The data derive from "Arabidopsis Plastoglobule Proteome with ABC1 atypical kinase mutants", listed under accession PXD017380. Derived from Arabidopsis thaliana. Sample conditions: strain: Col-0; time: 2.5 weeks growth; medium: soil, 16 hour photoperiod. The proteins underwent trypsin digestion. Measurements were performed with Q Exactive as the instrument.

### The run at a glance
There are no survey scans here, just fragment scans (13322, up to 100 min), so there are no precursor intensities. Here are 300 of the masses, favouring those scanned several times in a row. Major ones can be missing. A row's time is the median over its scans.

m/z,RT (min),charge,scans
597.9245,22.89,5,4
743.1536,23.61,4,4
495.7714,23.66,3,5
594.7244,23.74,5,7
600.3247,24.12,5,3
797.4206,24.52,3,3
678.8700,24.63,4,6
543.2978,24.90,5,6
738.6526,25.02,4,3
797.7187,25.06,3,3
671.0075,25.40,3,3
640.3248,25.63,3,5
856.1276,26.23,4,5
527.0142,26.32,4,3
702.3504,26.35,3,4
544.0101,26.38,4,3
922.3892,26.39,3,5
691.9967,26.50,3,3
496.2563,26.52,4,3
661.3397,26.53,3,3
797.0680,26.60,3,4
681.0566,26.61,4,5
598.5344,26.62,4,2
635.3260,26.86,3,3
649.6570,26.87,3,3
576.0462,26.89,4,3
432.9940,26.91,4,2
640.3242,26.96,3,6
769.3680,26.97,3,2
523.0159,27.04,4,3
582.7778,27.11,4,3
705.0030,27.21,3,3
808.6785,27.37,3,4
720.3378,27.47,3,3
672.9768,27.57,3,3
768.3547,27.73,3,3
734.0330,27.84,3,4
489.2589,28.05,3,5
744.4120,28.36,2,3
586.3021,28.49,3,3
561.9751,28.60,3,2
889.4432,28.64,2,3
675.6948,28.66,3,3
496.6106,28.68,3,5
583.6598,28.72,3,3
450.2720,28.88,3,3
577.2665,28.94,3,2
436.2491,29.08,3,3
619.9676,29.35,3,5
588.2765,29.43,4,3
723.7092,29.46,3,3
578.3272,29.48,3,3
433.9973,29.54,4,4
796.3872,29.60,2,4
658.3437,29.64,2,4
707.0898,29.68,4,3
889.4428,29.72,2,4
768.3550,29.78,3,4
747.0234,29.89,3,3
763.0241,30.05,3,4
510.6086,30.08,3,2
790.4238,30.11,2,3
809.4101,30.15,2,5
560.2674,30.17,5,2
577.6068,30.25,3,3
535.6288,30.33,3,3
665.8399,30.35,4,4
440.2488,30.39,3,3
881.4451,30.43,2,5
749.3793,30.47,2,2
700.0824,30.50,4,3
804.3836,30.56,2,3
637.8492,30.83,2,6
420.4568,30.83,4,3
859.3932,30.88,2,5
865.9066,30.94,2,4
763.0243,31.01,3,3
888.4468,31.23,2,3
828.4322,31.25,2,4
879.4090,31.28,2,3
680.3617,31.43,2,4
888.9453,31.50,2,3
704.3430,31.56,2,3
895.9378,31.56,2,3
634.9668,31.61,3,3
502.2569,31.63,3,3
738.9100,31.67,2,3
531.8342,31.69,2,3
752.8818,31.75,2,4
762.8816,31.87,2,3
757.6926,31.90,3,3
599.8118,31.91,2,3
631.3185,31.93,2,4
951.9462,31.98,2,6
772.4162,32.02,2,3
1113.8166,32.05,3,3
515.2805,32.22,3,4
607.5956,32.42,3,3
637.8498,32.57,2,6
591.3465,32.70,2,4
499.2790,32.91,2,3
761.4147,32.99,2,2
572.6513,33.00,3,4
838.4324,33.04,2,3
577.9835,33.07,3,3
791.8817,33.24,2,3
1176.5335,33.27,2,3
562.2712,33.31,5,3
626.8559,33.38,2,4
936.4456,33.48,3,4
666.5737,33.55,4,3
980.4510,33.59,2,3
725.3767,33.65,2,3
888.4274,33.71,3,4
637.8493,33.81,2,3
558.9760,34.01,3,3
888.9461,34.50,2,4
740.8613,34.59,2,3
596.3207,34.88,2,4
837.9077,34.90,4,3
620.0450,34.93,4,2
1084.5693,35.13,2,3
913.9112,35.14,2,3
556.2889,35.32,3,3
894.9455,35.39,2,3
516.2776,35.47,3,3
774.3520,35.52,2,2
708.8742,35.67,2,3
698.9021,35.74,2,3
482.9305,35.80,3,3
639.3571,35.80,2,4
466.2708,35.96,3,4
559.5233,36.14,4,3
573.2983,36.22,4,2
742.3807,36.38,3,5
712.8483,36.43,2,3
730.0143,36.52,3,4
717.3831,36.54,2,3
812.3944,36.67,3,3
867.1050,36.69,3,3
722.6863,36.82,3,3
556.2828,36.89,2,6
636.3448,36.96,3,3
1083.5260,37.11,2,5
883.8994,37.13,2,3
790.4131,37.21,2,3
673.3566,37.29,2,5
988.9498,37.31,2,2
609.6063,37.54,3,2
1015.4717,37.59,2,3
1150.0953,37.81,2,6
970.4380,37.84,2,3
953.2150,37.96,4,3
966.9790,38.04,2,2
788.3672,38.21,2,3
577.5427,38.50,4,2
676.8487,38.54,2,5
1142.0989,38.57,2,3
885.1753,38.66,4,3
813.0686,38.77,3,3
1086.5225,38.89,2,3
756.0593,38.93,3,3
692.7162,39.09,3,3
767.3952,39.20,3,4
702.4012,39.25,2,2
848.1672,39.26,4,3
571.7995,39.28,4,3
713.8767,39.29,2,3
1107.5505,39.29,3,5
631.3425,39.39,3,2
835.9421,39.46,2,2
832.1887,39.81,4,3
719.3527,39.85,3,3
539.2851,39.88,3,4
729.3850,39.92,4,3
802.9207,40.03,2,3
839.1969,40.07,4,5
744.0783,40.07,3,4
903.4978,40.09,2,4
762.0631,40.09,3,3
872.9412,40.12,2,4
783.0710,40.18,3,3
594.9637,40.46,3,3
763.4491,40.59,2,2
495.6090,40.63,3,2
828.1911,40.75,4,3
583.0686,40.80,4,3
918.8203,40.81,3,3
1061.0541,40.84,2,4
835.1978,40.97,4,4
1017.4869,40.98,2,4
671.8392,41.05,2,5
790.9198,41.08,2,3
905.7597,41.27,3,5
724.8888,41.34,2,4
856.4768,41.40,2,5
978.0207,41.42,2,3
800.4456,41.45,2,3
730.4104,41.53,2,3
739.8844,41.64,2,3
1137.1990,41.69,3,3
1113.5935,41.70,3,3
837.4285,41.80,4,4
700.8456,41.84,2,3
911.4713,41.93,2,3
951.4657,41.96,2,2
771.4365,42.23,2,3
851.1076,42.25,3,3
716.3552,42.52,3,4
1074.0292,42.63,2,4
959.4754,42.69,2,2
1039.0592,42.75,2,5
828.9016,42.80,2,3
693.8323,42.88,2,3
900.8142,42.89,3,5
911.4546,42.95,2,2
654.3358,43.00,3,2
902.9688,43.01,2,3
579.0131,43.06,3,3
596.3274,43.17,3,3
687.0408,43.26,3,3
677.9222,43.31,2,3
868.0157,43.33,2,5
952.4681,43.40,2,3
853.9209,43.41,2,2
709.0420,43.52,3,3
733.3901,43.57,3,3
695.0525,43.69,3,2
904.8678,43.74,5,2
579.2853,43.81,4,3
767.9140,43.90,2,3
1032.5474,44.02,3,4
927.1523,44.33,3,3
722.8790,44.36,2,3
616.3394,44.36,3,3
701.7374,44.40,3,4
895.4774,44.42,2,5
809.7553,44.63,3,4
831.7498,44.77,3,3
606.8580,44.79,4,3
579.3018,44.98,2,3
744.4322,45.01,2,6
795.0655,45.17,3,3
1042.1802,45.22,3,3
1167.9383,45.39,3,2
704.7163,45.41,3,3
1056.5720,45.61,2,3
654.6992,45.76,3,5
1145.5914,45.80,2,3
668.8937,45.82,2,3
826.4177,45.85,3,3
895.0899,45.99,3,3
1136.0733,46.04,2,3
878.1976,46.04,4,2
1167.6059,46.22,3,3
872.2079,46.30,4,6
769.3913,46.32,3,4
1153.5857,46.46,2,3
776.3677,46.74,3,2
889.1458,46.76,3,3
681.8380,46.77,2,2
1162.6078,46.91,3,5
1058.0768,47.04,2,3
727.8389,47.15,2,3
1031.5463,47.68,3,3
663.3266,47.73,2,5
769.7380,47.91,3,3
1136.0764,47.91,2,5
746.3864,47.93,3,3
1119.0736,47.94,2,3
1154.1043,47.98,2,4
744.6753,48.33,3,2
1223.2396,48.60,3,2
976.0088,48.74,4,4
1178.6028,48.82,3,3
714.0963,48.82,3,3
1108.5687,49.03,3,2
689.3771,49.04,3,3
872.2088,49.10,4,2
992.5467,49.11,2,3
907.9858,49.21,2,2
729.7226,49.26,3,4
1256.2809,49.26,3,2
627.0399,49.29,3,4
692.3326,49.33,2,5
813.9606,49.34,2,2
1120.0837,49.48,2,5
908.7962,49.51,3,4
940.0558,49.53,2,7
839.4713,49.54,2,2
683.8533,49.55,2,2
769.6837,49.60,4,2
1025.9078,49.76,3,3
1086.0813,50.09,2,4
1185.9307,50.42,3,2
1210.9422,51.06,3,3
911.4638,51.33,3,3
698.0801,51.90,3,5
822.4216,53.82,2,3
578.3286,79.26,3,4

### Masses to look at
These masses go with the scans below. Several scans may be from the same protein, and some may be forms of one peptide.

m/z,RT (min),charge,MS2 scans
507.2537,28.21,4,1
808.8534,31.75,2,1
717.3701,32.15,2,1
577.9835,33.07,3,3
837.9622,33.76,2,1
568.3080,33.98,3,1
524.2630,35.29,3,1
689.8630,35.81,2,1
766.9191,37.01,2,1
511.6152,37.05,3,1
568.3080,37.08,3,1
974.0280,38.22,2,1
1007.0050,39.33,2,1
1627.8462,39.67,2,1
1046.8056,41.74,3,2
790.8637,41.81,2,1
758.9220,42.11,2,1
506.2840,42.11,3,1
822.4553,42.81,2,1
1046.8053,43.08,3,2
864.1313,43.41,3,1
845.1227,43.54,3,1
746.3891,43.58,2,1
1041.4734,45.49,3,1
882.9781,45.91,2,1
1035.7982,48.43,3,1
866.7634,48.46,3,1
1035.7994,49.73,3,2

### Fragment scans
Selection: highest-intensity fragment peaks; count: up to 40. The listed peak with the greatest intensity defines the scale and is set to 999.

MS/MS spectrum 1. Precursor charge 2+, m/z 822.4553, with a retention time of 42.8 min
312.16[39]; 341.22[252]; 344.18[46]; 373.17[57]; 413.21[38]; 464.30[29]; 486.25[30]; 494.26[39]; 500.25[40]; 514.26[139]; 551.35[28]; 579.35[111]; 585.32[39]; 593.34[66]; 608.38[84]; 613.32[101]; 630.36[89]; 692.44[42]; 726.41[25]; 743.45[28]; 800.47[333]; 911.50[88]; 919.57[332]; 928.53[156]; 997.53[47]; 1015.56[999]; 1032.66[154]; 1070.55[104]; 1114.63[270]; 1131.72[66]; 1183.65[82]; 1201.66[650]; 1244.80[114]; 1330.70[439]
Fragment matches:
y9 1015.56
y11 1201.66
y12 1330.70
y7 800.47
y10 1114.63
y8 928.53
y5 630.36
y8-NH3 911.50
y11-H2O 1183.65
b10-NH3 997.53
internal TLE 344.18
y6 743.45
y6-NH3 726.41
Likeliest peptide: VTLESVSQGLNDLIR
How sure: firm
Also possible: none found

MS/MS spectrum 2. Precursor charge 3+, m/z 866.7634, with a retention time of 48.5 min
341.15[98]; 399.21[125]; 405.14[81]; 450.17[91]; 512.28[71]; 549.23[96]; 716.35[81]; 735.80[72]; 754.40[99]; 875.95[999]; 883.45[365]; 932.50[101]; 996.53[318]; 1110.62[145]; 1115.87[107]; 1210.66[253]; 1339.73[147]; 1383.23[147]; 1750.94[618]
Fragment matches:
y15^2 875.95
y7 883.45
y8 996.53
y10 1210.66
y11 1339.73
y16^2 932.50
y6 754.40
b5 549.23
b4 450.17
y4 512.28
Likeliest peptide: DGYNVEGLPENAETLIEEIIHDK
How sure: good
Also possible: none found

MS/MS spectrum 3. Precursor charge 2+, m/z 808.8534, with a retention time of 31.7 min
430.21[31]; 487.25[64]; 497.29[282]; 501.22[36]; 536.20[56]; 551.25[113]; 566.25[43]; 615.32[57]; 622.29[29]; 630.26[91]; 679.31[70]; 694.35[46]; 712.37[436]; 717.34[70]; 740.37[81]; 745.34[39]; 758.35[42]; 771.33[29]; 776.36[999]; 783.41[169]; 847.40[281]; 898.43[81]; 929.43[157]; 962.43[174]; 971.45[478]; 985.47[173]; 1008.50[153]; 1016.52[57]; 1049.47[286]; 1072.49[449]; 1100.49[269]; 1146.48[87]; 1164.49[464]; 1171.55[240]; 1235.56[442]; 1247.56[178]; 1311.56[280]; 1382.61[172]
Fragment matches:
y8 776.36
y12 1164.49
y8-CH4SO 712.37
y11 1049.47
y9 847.40
y13 1311.56
y12-CH4SO 1100.49
y13-CH4SO 1247.56
y10 962.43
y11-CH4SO 985.47
y9-CH4SO 783.41
y5 551.25
y12-H2O 1146.48
y10-CH4SO 898.43
y7 679.31
y7-CH4SO 615.32
y8-H2O 758.35
internal PGAGM(ox)A 501.22
y6 622.29
Likeliest peptide: SFAFDSDAPGAGM(ox)AEK
How sure: firm
Also possible: none found

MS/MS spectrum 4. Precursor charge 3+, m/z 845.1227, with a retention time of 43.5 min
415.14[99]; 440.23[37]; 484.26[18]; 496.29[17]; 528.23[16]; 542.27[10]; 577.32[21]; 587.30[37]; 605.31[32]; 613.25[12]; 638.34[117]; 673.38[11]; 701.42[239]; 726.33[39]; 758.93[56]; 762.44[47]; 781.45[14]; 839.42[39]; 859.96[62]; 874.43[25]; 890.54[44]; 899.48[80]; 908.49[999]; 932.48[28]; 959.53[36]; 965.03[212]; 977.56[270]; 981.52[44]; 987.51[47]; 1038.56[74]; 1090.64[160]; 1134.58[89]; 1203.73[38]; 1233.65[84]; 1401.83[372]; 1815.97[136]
Fragment matches:
y16^2 908.49
y12 1401.83
y8 977.56
y12^2 701.42
y17^2 965.03
y9 1090.64
y16 1815.97
internal PSDD 415.14
y16-H2O^2 899.48
y18^2 1038.56
y15^2 859.96
y13^2 758.93
y6 762.44
y7 890.54
y10 1203.73
b5-H2O 587.30
b4-H2O 440.23
y8-H2O 959.53
b5 605.31
a5 577.32
internal PSDDPT 613.25
Likeliest peptide: GLTWFIPSDDPTLISKQQLFAR
How sure: firm
Also possible: none found

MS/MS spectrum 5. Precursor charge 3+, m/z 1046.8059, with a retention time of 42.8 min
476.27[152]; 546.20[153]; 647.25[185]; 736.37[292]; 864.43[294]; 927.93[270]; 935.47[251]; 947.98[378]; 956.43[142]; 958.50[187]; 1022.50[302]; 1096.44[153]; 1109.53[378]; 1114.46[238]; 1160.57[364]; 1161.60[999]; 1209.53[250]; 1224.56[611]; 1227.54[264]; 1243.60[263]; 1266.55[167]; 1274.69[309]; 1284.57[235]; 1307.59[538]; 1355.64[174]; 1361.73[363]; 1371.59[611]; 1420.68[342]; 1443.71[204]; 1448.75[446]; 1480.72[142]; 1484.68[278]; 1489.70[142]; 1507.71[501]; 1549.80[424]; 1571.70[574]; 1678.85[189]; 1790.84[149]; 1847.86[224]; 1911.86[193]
Fragment matches:
y12 1371.59
y14 1571.70
y13 1484.68
y16^2 927.93
b11 1227.54
b11-H2O 1209.53
b10 1114.46
b12 1284.57
y17 1911.86
b12-H2O 1266.55
b10-H2O 1096.44
y17^2 956.43
Likeliest peptide: QMVTTFGM(ox)SDIGPWSLM(diox)DSSAQSDVIMR
How sure: speculative
Also possible: QM(ox)VTTFGMSDIGPWSLM(diox)DSSAQSDVIMR (speculative); QM(ox)VTTFGMSDIGPWSLMDSSAQSDVIM(diox)R (speculative)
Localization is not certain.

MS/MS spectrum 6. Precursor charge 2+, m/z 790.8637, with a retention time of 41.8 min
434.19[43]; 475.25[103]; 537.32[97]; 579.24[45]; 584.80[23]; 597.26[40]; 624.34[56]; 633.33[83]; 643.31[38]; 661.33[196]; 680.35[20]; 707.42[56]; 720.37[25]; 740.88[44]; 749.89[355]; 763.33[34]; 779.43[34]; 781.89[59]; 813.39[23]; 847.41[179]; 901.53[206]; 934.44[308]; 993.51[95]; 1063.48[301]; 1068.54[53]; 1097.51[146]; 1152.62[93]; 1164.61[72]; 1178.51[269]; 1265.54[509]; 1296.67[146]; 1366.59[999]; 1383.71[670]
Fragment matches:
y10 1366.59
y9 1265.54
y6 934.44
y7 1063.48
y8 1178.51
y4 661.33
y5 847.41
y3 475.25
y4-H2O 643.31
Likeliest peptide: TLTSDESWWNWR
How sure: firm
Also possible: none found

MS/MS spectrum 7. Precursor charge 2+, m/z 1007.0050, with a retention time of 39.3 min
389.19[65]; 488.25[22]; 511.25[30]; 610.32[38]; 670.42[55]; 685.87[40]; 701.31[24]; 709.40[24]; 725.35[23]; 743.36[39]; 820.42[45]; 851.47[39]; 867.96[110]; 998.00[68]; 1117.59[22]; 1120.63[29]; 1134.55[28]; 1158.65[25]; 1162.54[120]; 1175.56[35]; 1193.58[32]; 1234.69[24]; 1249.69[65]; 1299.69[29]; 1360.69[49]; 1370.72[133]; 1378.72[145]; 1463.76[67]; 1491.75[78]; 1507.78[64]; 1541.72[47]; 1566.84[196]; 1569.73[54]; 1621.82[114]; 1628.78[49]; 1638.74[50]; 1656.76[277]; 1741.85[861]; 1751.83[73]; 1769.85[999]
Fragment matches:
b14 1769.85
a14 1741.85
b13 1656.76
b9 1162.54
y13 1621.82
y14^2 867.96
b14-H2O 1751.83
precursor-H2O^2 998.00
y10 1249.69
y12 1507.78
b12 1569.73
b13-H2O 1638.74
a12 1541.72
y7 851.47
internal YFSL 511.25
a9 1134.55
Likeliest peptide: YDINEEELRPYFSLPK
How sure: firm
Also possible: none found
Looks chimeric with: EVDATQVPVEANVVPVPDSTSNVPVVEVK, charge 3, m/z 1006.53; its peaks: b7 743.36, y11 1158.65, y13 1370.72, y15 1566.84

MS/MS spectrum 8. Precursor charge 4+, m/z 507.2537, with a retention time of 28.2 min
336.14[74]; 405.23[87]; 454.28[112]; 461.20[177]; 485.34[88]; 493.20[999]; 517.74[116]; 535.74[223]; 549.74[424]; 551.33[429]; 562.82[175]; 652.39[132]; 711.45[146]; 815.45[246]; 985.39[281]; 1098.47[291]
Fragment matches:
b8^2 493.20
y5 551.33
b9^2 549.74
b9 1098.47
b8 985.39
y7 815.45
y4 454.28
internal PHVA 405.23
Likeliest peptide: M(ox)HVEHGYDLIYTPHVAK
How sure: good
Also possible: none found

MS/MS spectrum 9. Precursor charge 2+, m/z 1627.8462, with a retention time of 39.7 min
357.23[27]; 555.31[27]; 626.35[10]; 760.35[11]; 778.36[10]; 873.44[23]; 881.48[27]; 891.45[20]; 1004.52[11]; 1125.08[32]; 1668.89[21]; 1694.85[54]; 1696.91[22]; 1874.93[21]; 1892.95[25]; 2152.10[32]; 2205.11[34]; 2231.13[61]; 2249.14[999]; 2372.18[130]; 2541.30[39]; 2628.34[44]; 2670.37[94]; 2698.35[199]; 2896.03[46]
Fragment matches:
y23 2249.14
b26 2698.35
b22 2372.18
a26 2670.37
y23-H2O 2231.13
y22 2152.10
y23^2 1125.08
y6 555.31
y10 881.48
b8-H2O 873.44
b15 1696.91
a15 1668.89
b8 891.45
b9 1004.52
y7 626.35
Likeliest peptide: AILSEFTEIPPENRVPSSTTTTPASAPTPAAV at M+2
How sure: tentative
Also possible: none found

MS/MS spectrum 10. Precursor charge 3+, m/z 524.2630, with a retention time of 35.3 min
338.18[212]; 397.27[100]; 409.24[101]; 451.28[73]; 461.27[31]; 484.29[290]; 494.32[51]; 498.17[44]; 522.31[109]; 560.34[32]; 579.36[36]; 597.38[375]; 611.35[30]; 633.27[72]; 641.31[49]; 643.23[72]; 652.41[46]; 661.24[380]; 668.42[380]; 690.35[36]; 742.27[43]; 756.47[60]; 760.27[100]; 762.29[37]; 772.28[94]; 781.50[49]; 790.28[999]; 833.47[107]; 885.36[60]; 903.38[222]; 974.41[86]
Fragment matches:
b7 790.28
y6 668.42
b6 661.24
y5 597.38
y4 484.29
b8 903.38
b7-H2O 772.28
b9 974.41
b6-H2O 643.23
b8-H2O 885.36
y7 781.50
a7 762.29
y5-H2O 579.36
Likeliest peptide: LSDSAYEIALSHIK + an aluminium ion in place of three protons (+23.958 Da) (site open)
How sure: tentative
Also possible: none found

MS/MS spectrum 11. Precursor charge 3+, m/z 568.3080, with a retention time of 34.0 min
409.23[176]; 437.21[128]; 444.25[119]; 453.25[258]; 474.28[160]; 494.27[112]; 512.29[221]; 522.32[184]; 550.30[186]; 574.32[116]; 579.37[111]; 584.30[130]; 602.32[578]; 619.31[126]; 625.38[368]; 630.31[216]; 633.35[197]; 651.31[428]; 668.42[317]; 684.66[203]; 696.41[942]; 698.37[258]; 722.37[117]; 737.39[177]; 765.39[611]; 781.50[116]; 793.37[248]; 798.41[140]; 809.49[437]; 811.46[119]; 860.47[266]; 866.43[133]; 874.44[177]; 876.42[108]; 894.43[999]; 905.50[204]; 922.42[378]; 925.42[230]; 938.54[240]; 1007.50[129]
Fragment matches:
b8 894.43
y6 696.41
b7 765.39
b6 602.32
y7 809.49
y5 625.38
y8 938.54
y4 512.29
a7 737.39
a8 866.43
b6-H2O 584.30
b9 1007.50
b4 444.25
b13^2 722.37
a6 574.32
y4-H2O 494.27
b8-H2O 876.42
Likeliest peptide: KLSDSAYEIALS(fo)HIK
How sure: good
Also possible: none found

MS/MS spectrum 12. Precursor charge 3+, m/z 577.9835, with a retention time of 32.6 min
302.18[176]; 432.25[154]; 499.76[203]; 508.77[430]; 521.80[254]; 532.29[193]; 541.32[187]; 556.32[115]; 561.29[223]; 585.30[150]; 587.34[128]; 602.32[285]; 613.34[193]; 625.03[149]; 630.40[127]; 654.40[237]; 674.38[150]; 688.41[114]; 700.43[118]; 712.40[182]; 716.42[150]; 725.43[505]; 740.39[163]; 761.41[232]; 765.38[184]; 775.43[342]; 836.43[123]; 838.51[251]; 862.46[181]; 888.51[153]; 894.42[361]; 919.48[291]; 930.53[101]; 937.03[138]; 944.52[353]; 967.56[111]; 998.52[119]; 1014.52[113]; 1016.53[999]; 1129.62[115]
Fragment matches:
y6 725.43
b8 894.42
b6 602.32
y7 838.51
y5 654.40
y4 541.32
b7 765.38
y8 967.56
Likeliest peptide: KLSDSAYEIALSH(cam)IK
How sure: speculative
Also possible: none found

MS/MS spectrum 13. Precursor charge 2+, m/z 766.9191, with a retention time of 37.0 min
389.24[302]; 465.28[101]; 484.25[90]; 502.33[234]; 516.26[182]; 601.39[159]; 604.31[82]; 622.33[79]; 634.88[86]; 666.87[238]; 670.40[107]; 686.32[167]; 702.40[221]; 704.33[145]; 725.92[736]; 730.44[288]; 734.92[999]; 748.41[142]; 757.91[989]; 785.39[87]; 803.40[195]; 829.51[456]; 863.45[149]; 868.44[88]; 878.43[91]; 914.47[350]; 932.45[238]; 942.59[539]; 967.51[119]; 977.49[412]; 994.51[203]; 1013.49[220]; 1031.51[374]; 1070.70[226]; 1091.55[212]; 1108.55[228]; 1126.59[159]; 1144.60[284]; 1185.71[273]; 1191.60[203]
Fragment matches:
precursor-CH4SO^2 734.92
precursor-H2O^2 757.91
y8 942.59
y7 829.51
b9 1031.51
y3 389.24
y6 730.44
b10 1144.60
y10 1185.71
y11^2 666.87
b8 932.45
y4 502.33
y9 1070.70
y12^2 702.40
b9-H2O 1013.49
b7 803.40
b9^2 516.26
b6-H2O 686.32
b10-H2O 1126.59
y5 601.39
b6 704.33
b9-CH4SO 967.51
y12-CH4SO^2 670.40
b7-H2O 785.39
y11-CH4SO^2 634.88
Likeliest peptide: EAM(ox)DKLVEVLLEK
How sure: firm
Also possible: none found

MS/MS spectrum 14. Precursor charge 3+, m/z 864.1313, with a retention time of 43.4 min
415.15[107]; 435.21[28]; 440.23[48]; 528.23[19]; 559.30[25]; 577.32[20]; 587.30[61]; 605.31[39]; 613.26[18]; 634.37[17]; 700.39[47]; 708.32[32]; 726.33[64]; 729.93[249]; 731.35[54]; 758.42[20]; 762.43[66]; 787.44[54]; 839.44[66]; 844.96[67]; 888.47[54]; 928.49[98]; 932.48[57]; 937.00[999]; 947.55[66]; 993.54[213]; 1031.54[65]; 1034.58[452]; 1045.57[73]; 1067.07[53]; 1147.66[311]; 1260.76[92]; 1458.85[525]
Relative to scan 4, the neutral mass is about 57.03 Da heavier. The peaks in common include scan 4's b5 and y6. Shifted by that mass: scan 4's y7 to 947.55, y8 to 1034.58, y9 to 1147.66, y10 to 1260.76, y12 to 1458.85.
Fragment matches:
y16^2 937.00
y12 1458.85
y8 1034.58
y9 1147.66
y12^2 729.93
y17^2 993.54
internal PSDD 415.15
y16-NH3^2 928.49
y10 1260.76
y14^2 844.96
y6 762.43
y7 947.55
b5-H2O 587.30
y13^2 787.44
y15^2 888.47
y18^2 1067.07
b4-H2O 440.23
b6-H2O 700.39
b5 605.31
internal TWF 435.21
a5 577.32
y5 634.37
Likeliest peptide: GLTWFIPSDDPTLISK(cam)QQLFAR
How sure: good
Also possible: none found

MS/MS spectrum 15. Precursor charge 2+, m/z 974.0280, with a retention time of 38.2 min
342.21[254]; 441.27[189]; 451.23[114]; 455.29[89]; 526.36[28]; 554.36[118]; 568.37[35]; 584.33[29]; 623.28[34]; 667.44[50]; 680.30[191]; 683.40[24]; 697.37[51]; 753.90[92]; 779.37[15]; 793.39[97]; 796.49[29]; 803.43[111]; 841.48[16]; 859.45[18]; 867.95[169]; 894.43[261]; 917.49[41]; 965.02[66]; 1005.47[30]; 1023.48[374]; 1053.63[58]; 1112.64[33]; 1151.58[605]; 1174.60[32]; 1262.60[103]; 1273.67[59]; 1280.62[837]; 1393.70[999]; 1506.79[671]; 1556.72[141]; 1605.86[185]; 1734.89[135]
Fragment matches:
y12 1393.70
y11 1280.62
y13 1506.79
y10 1151.58
y9 1023.48
y8 894.43
y6 680.30
b4 441.27
y14 1605.86
y15^2 867.95
y15 1734.89
b5 554.36
y3 451.23
y14^2 803.43
y11-H2O 1262.60
y7 793.39
y13^2 753.90
internal EVLL 455.29
precursor-H2O^2 965.02
b9 1053.63
b6 667.44
y16^2 917.49
y5 623.28
y9-H2O 1005.47
b7 796.49
Likeliest peptide: LVEVLLEKETIGGDEFR
How sure: firm
Also possible: none found

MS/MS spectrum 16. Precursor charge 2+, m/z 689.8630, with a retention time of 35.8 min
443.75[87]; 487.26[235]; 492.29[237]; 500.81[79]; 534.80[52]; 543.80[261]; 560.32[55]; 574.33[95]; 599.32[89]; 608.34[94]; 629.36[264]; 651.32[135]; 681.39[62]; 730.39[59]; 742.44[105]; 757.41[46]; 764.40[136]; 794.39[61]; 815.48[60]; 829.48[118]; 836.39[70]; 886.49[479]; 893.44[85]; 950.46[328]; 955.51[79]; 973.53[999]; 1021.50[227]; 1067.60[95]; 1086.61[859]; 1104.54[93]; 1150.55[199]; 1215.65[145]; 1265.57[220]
Fragment matches:
y9 973.53
y10 1086.61
y8 886.49
y5 629.36
y10^2 543.80
y4 492.29
y9^2 487.26
y11 1215.65
y7 829.48
y6 742.44
y11^2 608.34
y11-H2O^2 599.32
y8^2 443.75
y9-H2O 955.51
y10-H2O^2 534.80
Likeliest peptide: YELSGSLHGLFR
How sure: firm
Also possible: none found

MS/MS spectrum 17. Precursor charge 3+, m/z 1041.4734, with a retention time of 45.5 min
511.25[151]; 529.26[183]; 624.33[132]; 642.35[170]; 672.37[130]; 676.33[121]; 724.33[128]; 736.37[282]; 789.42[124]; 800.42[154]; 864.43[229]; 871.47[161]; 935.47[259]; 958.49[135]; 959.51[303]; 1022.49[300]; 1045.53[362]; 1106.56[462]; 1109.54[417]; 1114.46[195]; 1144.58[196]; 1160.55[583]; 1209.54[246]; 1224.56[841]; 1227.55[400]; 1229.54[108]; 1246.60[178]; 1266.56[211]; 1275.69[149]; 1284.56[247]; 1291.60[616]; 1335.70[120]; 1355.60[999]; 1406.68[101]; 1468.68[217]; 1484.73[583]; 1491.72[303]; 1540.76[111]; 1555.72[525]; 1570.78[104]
Fragment matches:
y12 1355.60
y11 1224.56
y12-CH4SO 1291.60
y14 1555.72
y10 1109.54
b11 1227.55
y10-CH4SO 1045.53
y14-CH4SO 1491.72
y9 1022.49
y6 736.37
y8 935.47
b12 1284.56
b11-H2O 1209.54
y7 864.43
y13 1468.68
b12-H2O 1266.56
b10 1114.46
y8-CH4SO 871.47
y6-CH4SO 672.37
b6 724.33
Likeliest peptide: QM(ox)VTTFGMSDIGPWSLMDSSAQSDVIM(ox)R
How sure: tentative
Also possible: QMVTTFGM(ox)SDIGPWSLMDSSAQSDVIM(ox)R (speculative)
Localization is not certain.

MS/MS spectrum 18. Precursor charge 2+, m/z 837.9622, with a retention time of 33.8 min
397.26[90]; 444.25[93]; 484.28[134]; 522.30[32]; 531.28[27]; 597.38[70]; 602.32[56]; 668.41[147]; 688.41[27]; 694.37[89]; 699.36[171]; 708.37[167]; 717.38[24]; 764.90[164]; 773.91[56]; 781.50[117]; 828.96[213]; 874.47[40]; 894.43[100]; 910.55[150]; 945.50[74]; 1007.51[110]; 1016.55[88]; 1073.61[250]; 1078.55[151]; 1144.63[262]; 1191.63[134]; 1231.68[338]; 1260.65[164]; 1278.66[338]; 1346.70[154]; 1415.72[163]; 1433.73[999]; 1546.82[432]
Relative to scan 11, the neutral mass is about 27.99 Da lighter. The peaks in common include that scan's b4, b6, b8 and b9. Moved by the same mass, divided by the ion's charge: that scan's b13^2 to 708.37, y5 to 597.38, y6 to 668.41, y7 to 781.50, y8 to 910.55.
Fragment matches:
y13 1433.73
y14 1546.82
y11 1231.68
b12 1278.66
y10 1144.63
y9 1073.61
precursor-H2O^2 828.96
b13-H2O^2 699.36
b13^2 708.37
b12-H2O 1260.65
b13 1415.72
y12 1346.70
b10 1078.55
y8 910.55
y6 668.41
b11 1191.63
y7 781.50
b9 1007.51
b8 894.43
b4 444.25
y3 397.26
y5 597.38
y14^2 773.91
b6 602.32
b5 531.28
y13^2 717.38
Likeliest peptide: KLSDSAYEIALSHIK
How sure: firm
Also possible: none found
Looks chimeric with: LTSETQAAADAELISR, charge 2, m/z 838.43; its peaks: y6 688.41, y8 874.47, y9 945.50, y10 1016.55

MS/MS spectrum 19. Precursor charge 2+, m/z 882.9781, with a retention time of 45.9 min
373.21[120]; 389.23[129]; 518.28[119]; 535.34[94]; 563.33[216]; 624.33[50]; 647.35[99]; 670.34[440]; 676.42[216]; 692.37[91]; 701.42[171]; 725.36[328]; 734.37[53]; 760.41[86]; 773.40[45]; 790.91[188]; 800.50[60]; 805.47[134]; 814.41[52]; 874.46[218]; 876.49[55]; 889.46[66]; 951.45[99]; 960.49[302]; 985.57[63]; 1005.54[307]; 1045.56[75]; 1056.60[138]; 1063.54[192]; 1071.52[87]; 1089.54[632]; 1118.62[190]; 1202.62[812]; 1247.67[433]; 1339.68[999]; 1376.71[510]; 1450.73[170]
Fragment matches:
y11 1339.68
y10 1202.62
y9 1089.54
b12 1376.71
y11^2 670.34
b11 1247.67
y12-H2O^2 725.36
b9 1005.54
y8 960.49
precursor-NH3^2 874.46
b6 676.42
b5 563.33
b10 1118.62
y13^2 790.91
y12-NH3 1450.73
b7 805.47
y4 518.28
y9-H2O 1071.52
y6 760.41
y7 889.46
b8 876.49
y12^2 734.37
b11^2 624.33
Likeliest peptide: ALLQHLEAELEELEK
How sure: firm
Also possible: none found

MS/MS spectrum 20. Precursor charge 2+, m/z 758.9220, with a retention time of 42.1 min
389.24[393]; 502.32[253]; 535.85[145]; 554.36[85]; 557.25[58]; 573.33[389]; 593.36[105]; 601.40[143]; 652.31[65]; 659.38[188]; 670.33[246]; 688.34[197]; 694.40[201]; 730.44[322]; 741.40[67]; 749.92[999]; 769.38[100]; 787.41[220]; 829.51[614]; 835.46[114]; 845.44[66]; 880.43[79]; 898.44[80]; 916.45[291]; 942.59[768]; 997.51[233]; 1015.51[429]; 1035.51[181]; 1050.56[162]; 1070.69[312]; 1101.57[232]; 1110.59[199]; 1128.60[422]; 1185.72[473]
Compared with scan 13, the neutral mass is about 15.99 Da lighter. Recurring here: scan 13's y3, y5, y6, y7, y8, y9 and y10. Moved by the same mass: scan 13's b6 to 688.34, b7 to 787.41, b8 to 916.45, b9 to 1015.51, b10 to 1128.60.
Fragment matches:
precursor-H2O^2 749.92
y8 942.59
y7 829.51
y10 1185.72
b9 1015.51
b10 1128.60
y3 389.24
y6 730.44
y9 1070.69
b8 916.45
b6-H2O 670.33
b9-H2O 997.51
b7 787.41
y12^2 694.40
b10-H2O 1110.59
b6 688.34
y9^2 535.85
y5 601.40
y10^2 593.36
b8-H2O 898.44
b5-H2O 557.25
Likeliest peptide: EAMDKLVEVLLEK
How sure: firm
Also possible: none found

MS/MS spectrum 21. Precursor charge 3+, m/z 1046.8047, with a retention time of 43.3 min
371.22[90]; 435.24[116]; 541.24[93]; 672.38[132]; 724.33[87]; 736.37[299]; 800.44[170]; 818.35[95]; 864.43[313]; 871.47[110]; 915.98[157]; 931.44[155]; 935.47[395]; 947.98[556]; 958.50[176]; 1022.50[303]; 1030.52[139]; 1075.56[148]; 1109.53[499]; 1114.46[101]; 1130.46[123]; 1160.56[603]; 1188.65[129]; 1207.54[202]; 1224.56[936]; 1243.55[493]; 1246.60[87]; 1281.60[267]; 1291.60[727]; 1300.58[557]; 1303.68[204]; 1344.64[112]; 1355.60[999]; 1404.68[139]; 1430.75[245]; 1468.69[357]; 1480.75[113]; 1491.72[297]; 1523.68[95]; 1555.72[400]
Fragment matches:
y12 1355.60
y11 1224.56
y12-CH4SO 1291.60
y11-CH4SO 1160.56
b12 1300.58
y10 1109.53
b11 1243.55
y14 1555.72
y8 935.47
y13 1468.69
y7 864.43
y9 1022.50
y6 736.37
y14-CH4SO 1491.72
y11-NH3 1207.54
y9-CH4SO 958.50
y13-CH4SO 1404.68
b10 1130.46
y3 435.24
y8-CH4SO 871.47
Likeliest peptide: QMVTTFGM(diox)SDIGPWSLMDSSAQSDVIM(ox)R
How sure: speculative
Also possible: QM(diox)VTTFGMSDIGPWSLMDSSAQSDVIM(ox)R (speculative)
Localization is not certain.

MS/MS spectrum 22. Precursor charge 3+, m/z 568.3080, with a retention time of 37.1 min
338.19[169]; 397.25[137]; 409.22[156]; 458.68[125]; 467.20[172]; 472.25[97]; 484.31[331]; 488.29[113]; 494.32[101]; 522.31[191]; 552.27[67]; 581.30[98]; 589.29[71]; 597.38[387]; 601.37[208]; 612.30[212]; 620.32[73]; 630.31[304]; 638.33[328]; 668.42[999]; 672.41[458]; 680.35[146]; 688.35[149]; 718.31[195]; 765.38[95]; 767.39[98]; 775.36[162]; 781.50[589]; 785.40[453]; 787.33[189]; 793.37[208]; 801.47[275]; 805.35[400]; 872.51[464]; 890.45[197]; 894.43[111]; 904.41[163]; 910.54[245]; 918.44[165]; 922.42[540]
Fragment matches:
y6 668.42
y7 781.50
b8 922.42
y5 597.38
b6 630.31
y8 910.54
b6-H2O 612.30
b7 793.37
b8-H2O 904.41
b7-H2O 775.36
internal ALSH 409.22
y3 397.25
a8 894.43
b4 472.25
a7 765.38
Likeliest peptide: KLS(fo)DSAYEIALSHIK
How sure: tentative
Also possible: (fo)-KLSDSAYEIALSHIK (speculative); KLSDS(fo)AYEIALSHIK (speculative)
Localization is not certain.

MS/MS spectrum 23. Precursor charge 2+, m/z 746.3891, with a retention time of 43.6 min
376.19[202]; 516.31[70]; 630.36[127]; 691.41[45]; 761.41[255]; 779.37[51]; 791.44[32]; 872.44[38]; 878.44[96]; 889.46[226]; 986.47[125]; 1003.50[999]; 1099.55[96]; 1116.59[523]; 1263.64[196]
Fragment matches:
y8 1003.50
y9 1116.59
y6 761.41
y7 889.46
b3 376.19
y10 1263.64
y5 630.36
y8-NH3 986.47
y9-NH3 1099.55
y4 516.31
y7-NH3 872.44
Likeliest peptide: DLFINQMNLLDR
How sure: firm
Also possible: none found

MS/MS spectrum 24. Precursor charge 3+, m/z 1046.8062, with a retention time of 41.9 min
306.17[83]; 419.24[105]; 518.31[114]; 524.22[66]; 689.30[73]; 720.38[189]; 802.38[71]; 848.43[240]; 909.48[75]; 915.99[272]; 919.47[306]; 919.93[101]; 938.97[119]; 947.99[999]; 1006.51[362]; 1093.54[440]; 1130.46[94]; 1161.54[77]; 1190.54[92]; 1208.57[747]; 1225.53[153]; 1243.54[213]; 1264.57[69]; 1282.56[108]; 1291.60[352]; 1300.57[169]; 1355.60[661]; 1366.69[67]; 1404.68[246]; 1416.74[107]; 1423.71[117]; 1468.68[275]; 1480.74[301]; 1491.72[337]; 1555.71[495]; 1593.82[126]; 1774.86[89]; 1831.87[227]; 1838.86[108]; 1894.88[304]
Fragment matches:
y11 1208.57
y12 1355.60
y14 1555.71
y10 1093.54
y9 1006.51
y12-CH4SO 1291.60
y14-CH4SO 1491.72
y8 919.47
y13 1468.68
y13-CH4SO 1404.68
y7 848.43
y17-CH4SO 1831.87
b11 1243.54
y6 720.38
b12 1300.57
b11-H2O 1225.53
y4 518.31
b12-H2O 1282.56
y16 1838.86
y16^2 919.93
b10 1130.46
y11-H2O 1190.54
y16-CH4SO 1774.86
Likeliest peptide: QMVTTFGM(diox)SDIGPWSLM(ox)DSSAQSDVIMR
How sure: tentative
Also possible: QM(diox)VTTFGMSDIGPWSLM(ox)DSSAQSDVIMR (speculative)
Localization is not certain.

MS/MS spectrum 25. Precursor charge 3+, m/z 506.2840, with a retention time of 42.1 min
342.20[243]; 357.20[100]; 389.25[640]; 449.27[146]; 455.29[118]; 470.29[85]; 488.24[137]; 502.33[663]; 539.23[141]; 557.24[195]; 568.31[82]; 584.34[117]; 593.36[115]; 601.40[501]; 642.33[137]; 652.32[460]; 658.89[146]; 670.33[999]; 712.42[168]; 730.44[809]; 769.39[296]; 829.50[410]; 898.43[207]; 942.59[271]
Same neutral mass as scan 20, in a different charge state and at about the same time. Shared peaks include that scan's y3, y5, y6, y7, y8 and y10^2.
Fragment matches:
b6-H2O 670.33
y6 730.44
y4 502.33
y3 389.25
y5 601.40
y7 829.50
b7-H2O 769.39
y8 942.59
b8-H2O 898.43
b5-H2O 557.24
y6-H2O 712.42
y11^2 658.89
internal EVLL 455.29
y10^2 593.36
Likeliest peptide: EAMDKLVEVLLEK
How sure: firm
Also possible: none found

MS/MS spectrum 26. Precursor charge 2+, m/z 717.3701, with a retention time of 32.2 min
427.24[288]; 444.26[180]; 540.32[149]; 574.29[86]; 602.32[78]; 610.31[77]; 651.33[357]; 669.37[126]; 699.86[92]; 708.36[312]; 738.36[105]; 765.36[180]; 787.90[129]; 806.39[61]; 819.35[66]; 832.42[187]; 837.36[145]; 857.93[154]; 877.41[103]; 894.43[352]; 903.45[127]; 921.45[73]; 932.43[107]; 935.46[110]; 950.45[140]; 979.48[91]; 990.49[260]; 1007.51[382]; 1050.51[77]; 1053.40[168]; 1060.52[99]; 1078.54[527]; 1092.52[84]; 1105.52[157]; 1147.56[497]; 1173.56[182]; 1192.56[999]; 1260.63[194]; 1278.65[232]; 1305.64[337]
Against scan 18, the neutral mass is about 241.18 Da lighter. Shared peaks include scan 18's b6, b8, b9, b10 and b12. Shifted by that mass: scan 18's y6 to 427.24 (y4 here), y7 to 540.32 (y5 here), y8 to 669.37 (y6 here), y9 to 832.42 (y7 here), y10 to 903.45 (y8 here).
Fragment matches:
y11 1192.56
b10 1078.54
b9 1007.51
b8 894.43
y12 1305.64
precursor-H2O^2 708.36
y4 427.24
y9 990.49
b12 1278.65
b12-H2O 1260.63
y7 832.42
y10 1105.52
y5 540.32
y8 903.45
y6 669.37
b8-NH3 877.41
b10-H2O 1060.52
b6 602.32
Likeliest peptide: KLSDSAYEIALSH
How sure: firm
Also possible: none found

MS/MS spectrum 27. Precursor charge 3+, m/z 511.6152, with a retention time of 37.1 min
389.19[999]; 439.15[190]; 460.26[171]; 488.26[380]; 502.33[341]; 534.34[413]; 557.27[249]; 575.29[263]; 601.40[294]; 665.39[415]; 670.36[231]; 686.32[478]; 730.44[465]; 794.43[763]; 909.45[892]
Same neutral mass as scan 13, at another charge and at about the same time. Shared peaks include scan 13's y4, y5 and y6.
Fragment matches:
b6-H2O 686.32
y6 730.44
y4 502.33
y5 601.40
Likeliest peptide: EAM(ox)DKLVEVLLEK
How sure: good
Also possible: none found

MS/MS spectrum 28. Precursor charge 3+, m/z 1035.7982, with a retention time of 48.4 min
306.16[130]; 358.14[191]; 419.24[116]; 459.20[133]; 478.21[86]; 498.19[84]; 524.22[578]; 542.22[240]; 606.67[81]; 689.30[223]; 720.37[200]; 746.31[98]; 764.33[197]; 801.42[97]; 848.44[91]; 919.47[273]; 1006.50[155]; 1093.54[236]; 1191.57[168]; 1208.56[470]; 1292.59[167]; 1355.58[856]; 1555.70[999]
Fragment matches:
y14 1555.70
y12 1355.58
y11 1208.56
y8 919.47
b5-H2O 542.22
y10 1093.54
b6-H2O 689.30
y6 720.37
b7 764.33
y9 1006.50
y2 306.16
y3 419.24
b7-H2O 746.31
y7 848.44
Likeliest peptide: (pyro)-QM(ox)VTTFGMSDIGPWSLM(ox)DSSAQSDVIMR
How sure: good
Also possible: none found

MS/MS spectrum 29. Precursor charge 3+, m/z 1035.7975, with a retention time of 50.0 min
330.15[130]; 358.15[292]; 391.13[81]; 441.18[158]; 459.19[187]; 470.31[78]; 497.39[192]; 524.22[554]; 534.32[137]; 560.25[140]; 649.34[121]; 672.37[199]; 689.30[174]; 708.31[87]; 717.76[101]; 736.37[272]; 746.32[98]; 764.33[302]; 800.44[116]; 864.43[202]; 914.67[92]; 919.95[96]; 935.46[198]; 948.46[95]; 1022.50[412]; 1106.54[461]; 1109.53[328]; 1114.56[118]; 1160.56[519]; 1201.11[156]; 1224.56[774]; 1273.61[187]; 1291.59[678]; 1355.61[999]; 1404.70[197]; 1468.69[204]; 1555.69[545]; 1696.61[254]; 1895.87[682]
Same precursor as scan 28, but 2 min later. A modification may sit on another residue here, which would move the fragments between the two sites. Shared peaks include that scan's b7, y12 and y14.
Fragment matches:
y12 1355.61
y11 1224.56
y17 1895.87
y12-CH4SO 1291.59
y14 1555.69
y11-CH4SO 1160.56
y9 1022.50
y10 1109.53
b7 764.33
y6 736.37
y13 1468.69
y7 864.43
y6-CH4SO 672.37
y8 935.46
b4 459.19
b6-H2O 689.30
b4-H2O 441.18
b5 560.25
y4 534.32
a3 330.15
y5 649.34
y7-CH4SO 800.44
b7-H2O 746.32
y17^2 948.46
internal GMSD 391.13
Likeliest peptide: (pyro)-QM(ox)VTTFGMSDIGPWSLMDSSAQSDVIM(ox)R
How sure: firm
Also possible: none found

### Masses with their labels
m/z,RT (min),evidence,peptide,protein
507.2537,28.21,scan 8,M(ox)HVEHGYDLIYTPHVAK,EMB2761
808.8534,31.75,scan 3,SFAFDSDAPGAGM(ox)AEK,CHLH
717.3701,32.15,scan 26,KLSDSAYEIALSH,FTSH2
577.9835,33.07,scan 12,KLSDSAYEIALSH(cam)IK (only a guess),"FTSH2, if the peptide is right"
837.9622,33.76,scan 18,KLSDSAYEIALSHIK,FTSH2
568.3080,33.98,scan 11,KLSDSAYEIALS(fo)HIK,FTSH2
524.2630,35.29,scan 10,LSDSAYEIALSHIK + an aluminium ion in place of three protons (+23.958 Da) (site open) (only a guess),"FTSH2, if the peptide is right"
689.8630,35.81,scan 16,YELSGSLHGLFR,EMB2761
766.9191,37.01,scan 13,EAM(ox)DKLVEVLLEK,FTSH2
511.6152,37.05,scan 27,EAM(ox)DKLVEVLLEK,FTSH2
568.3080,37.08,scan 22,KLS(fo)DSAYEIALSHIK (site uncertain),FTSH2
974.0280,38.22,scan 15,LVEVLLEKETIGGDEFR,FTSH2
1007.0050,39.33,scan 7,YDINEEELRPYFSLPK,OOP (or a close relative)
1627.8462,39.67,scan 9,AILSEFTEIPPENRVPSSTTTTPASAPTPAAV at M+2 (uncertain),"FTSH2, if the peptide is right"
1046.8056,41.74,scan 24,QMVTTFGM(diox)SDIGPWSLM(ox)DSSAQSDVIMR (site uncertain),FTSH2
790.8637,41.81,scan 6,TLTSDESWWNWR,PTAC12
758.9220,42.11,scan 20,EAMDKLVEVLLEK,FTSH2
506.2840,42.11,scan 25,EAMDKLVEVLLEK,FTSH2
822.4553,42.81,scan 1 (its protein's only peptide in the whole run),VTLESVSQGLNDLIR,SEOB (rests on one peptide)
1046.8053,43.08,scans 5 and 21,QMVTTFGM(diox)SDIGPWSLMDSSAQSDVIM(ox)R (only a guess),"FTSH2, if the peptide is right"
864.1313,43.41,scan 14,GLTWFIPSDDPTLISK(cam)QQLFAR,FTSH2 (or a close relative)
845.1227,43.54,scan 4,GLTWFIPSDDPTLISKQQLFAR,FTSH2 (or a close relative)
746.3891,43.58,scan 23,DLFINQMNLLDR,CHLH
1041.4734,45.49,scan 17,QM(ox)VTTFGMSDIGPWSLMDSSAQSDVIM(ox)R (site uncertain),FTSH2
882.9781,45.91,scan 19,ALLQHLEAELEELEK,OOP
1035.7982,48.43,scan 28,(pyro)-QM(ox)VTTFGMSDIGPWSLM(ox)DSSAQSDVIMR,FTSH2
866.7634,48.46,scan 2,DGYNVEGLPENAETLIEEIIHDK,CHLH
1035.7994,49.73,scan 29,(pyro)-QM(ox)VTTFGMSDIGPWSLMDSSAQSDVIM(ox)R,FTSH2

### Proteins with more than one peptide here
- Scans 2, 3 and 23: 3 peptides of Magnesium-chelatase subunit ChlH, chloroplastic (CHLH, Q9FNB0). These scans cover residues 537-559, 1092-1103 and 1178-1193 of its 1381 residues.
- Scans 4, 11, 13, 14, 15, 17, 18, 20, 22, 24, 25, 26, 27, 28 and 29: 6 peptides of ATP-dependent zinc metalloprotease FTSH 2, chloroplastic (FTSH2, O80860). These scans cover residues 518-539, 576-603, 624-638 and 642-663 of its 695 residues. 1 of the peptides could also come from a close relative. Scans 5, 9, 10, 12 and 21 may belong here too.
- Scans 7 and 19: 2 peptides of Organellar oligopeptidase A, chloroplastic/mitochondrial (OOP, Q94AM1). These scans cover residues 123-137 and 443-458 of its 791 residues. 1 of the peptides could also come from a close relative.
- Scans 8 and 16: 2 peptides of Threonine--tRNA ligase, chloroplastic/mitochondrial 2 (EMB2761, F4IFC5). These scans cover residues 296-312 and 377-388 of its 650 residues.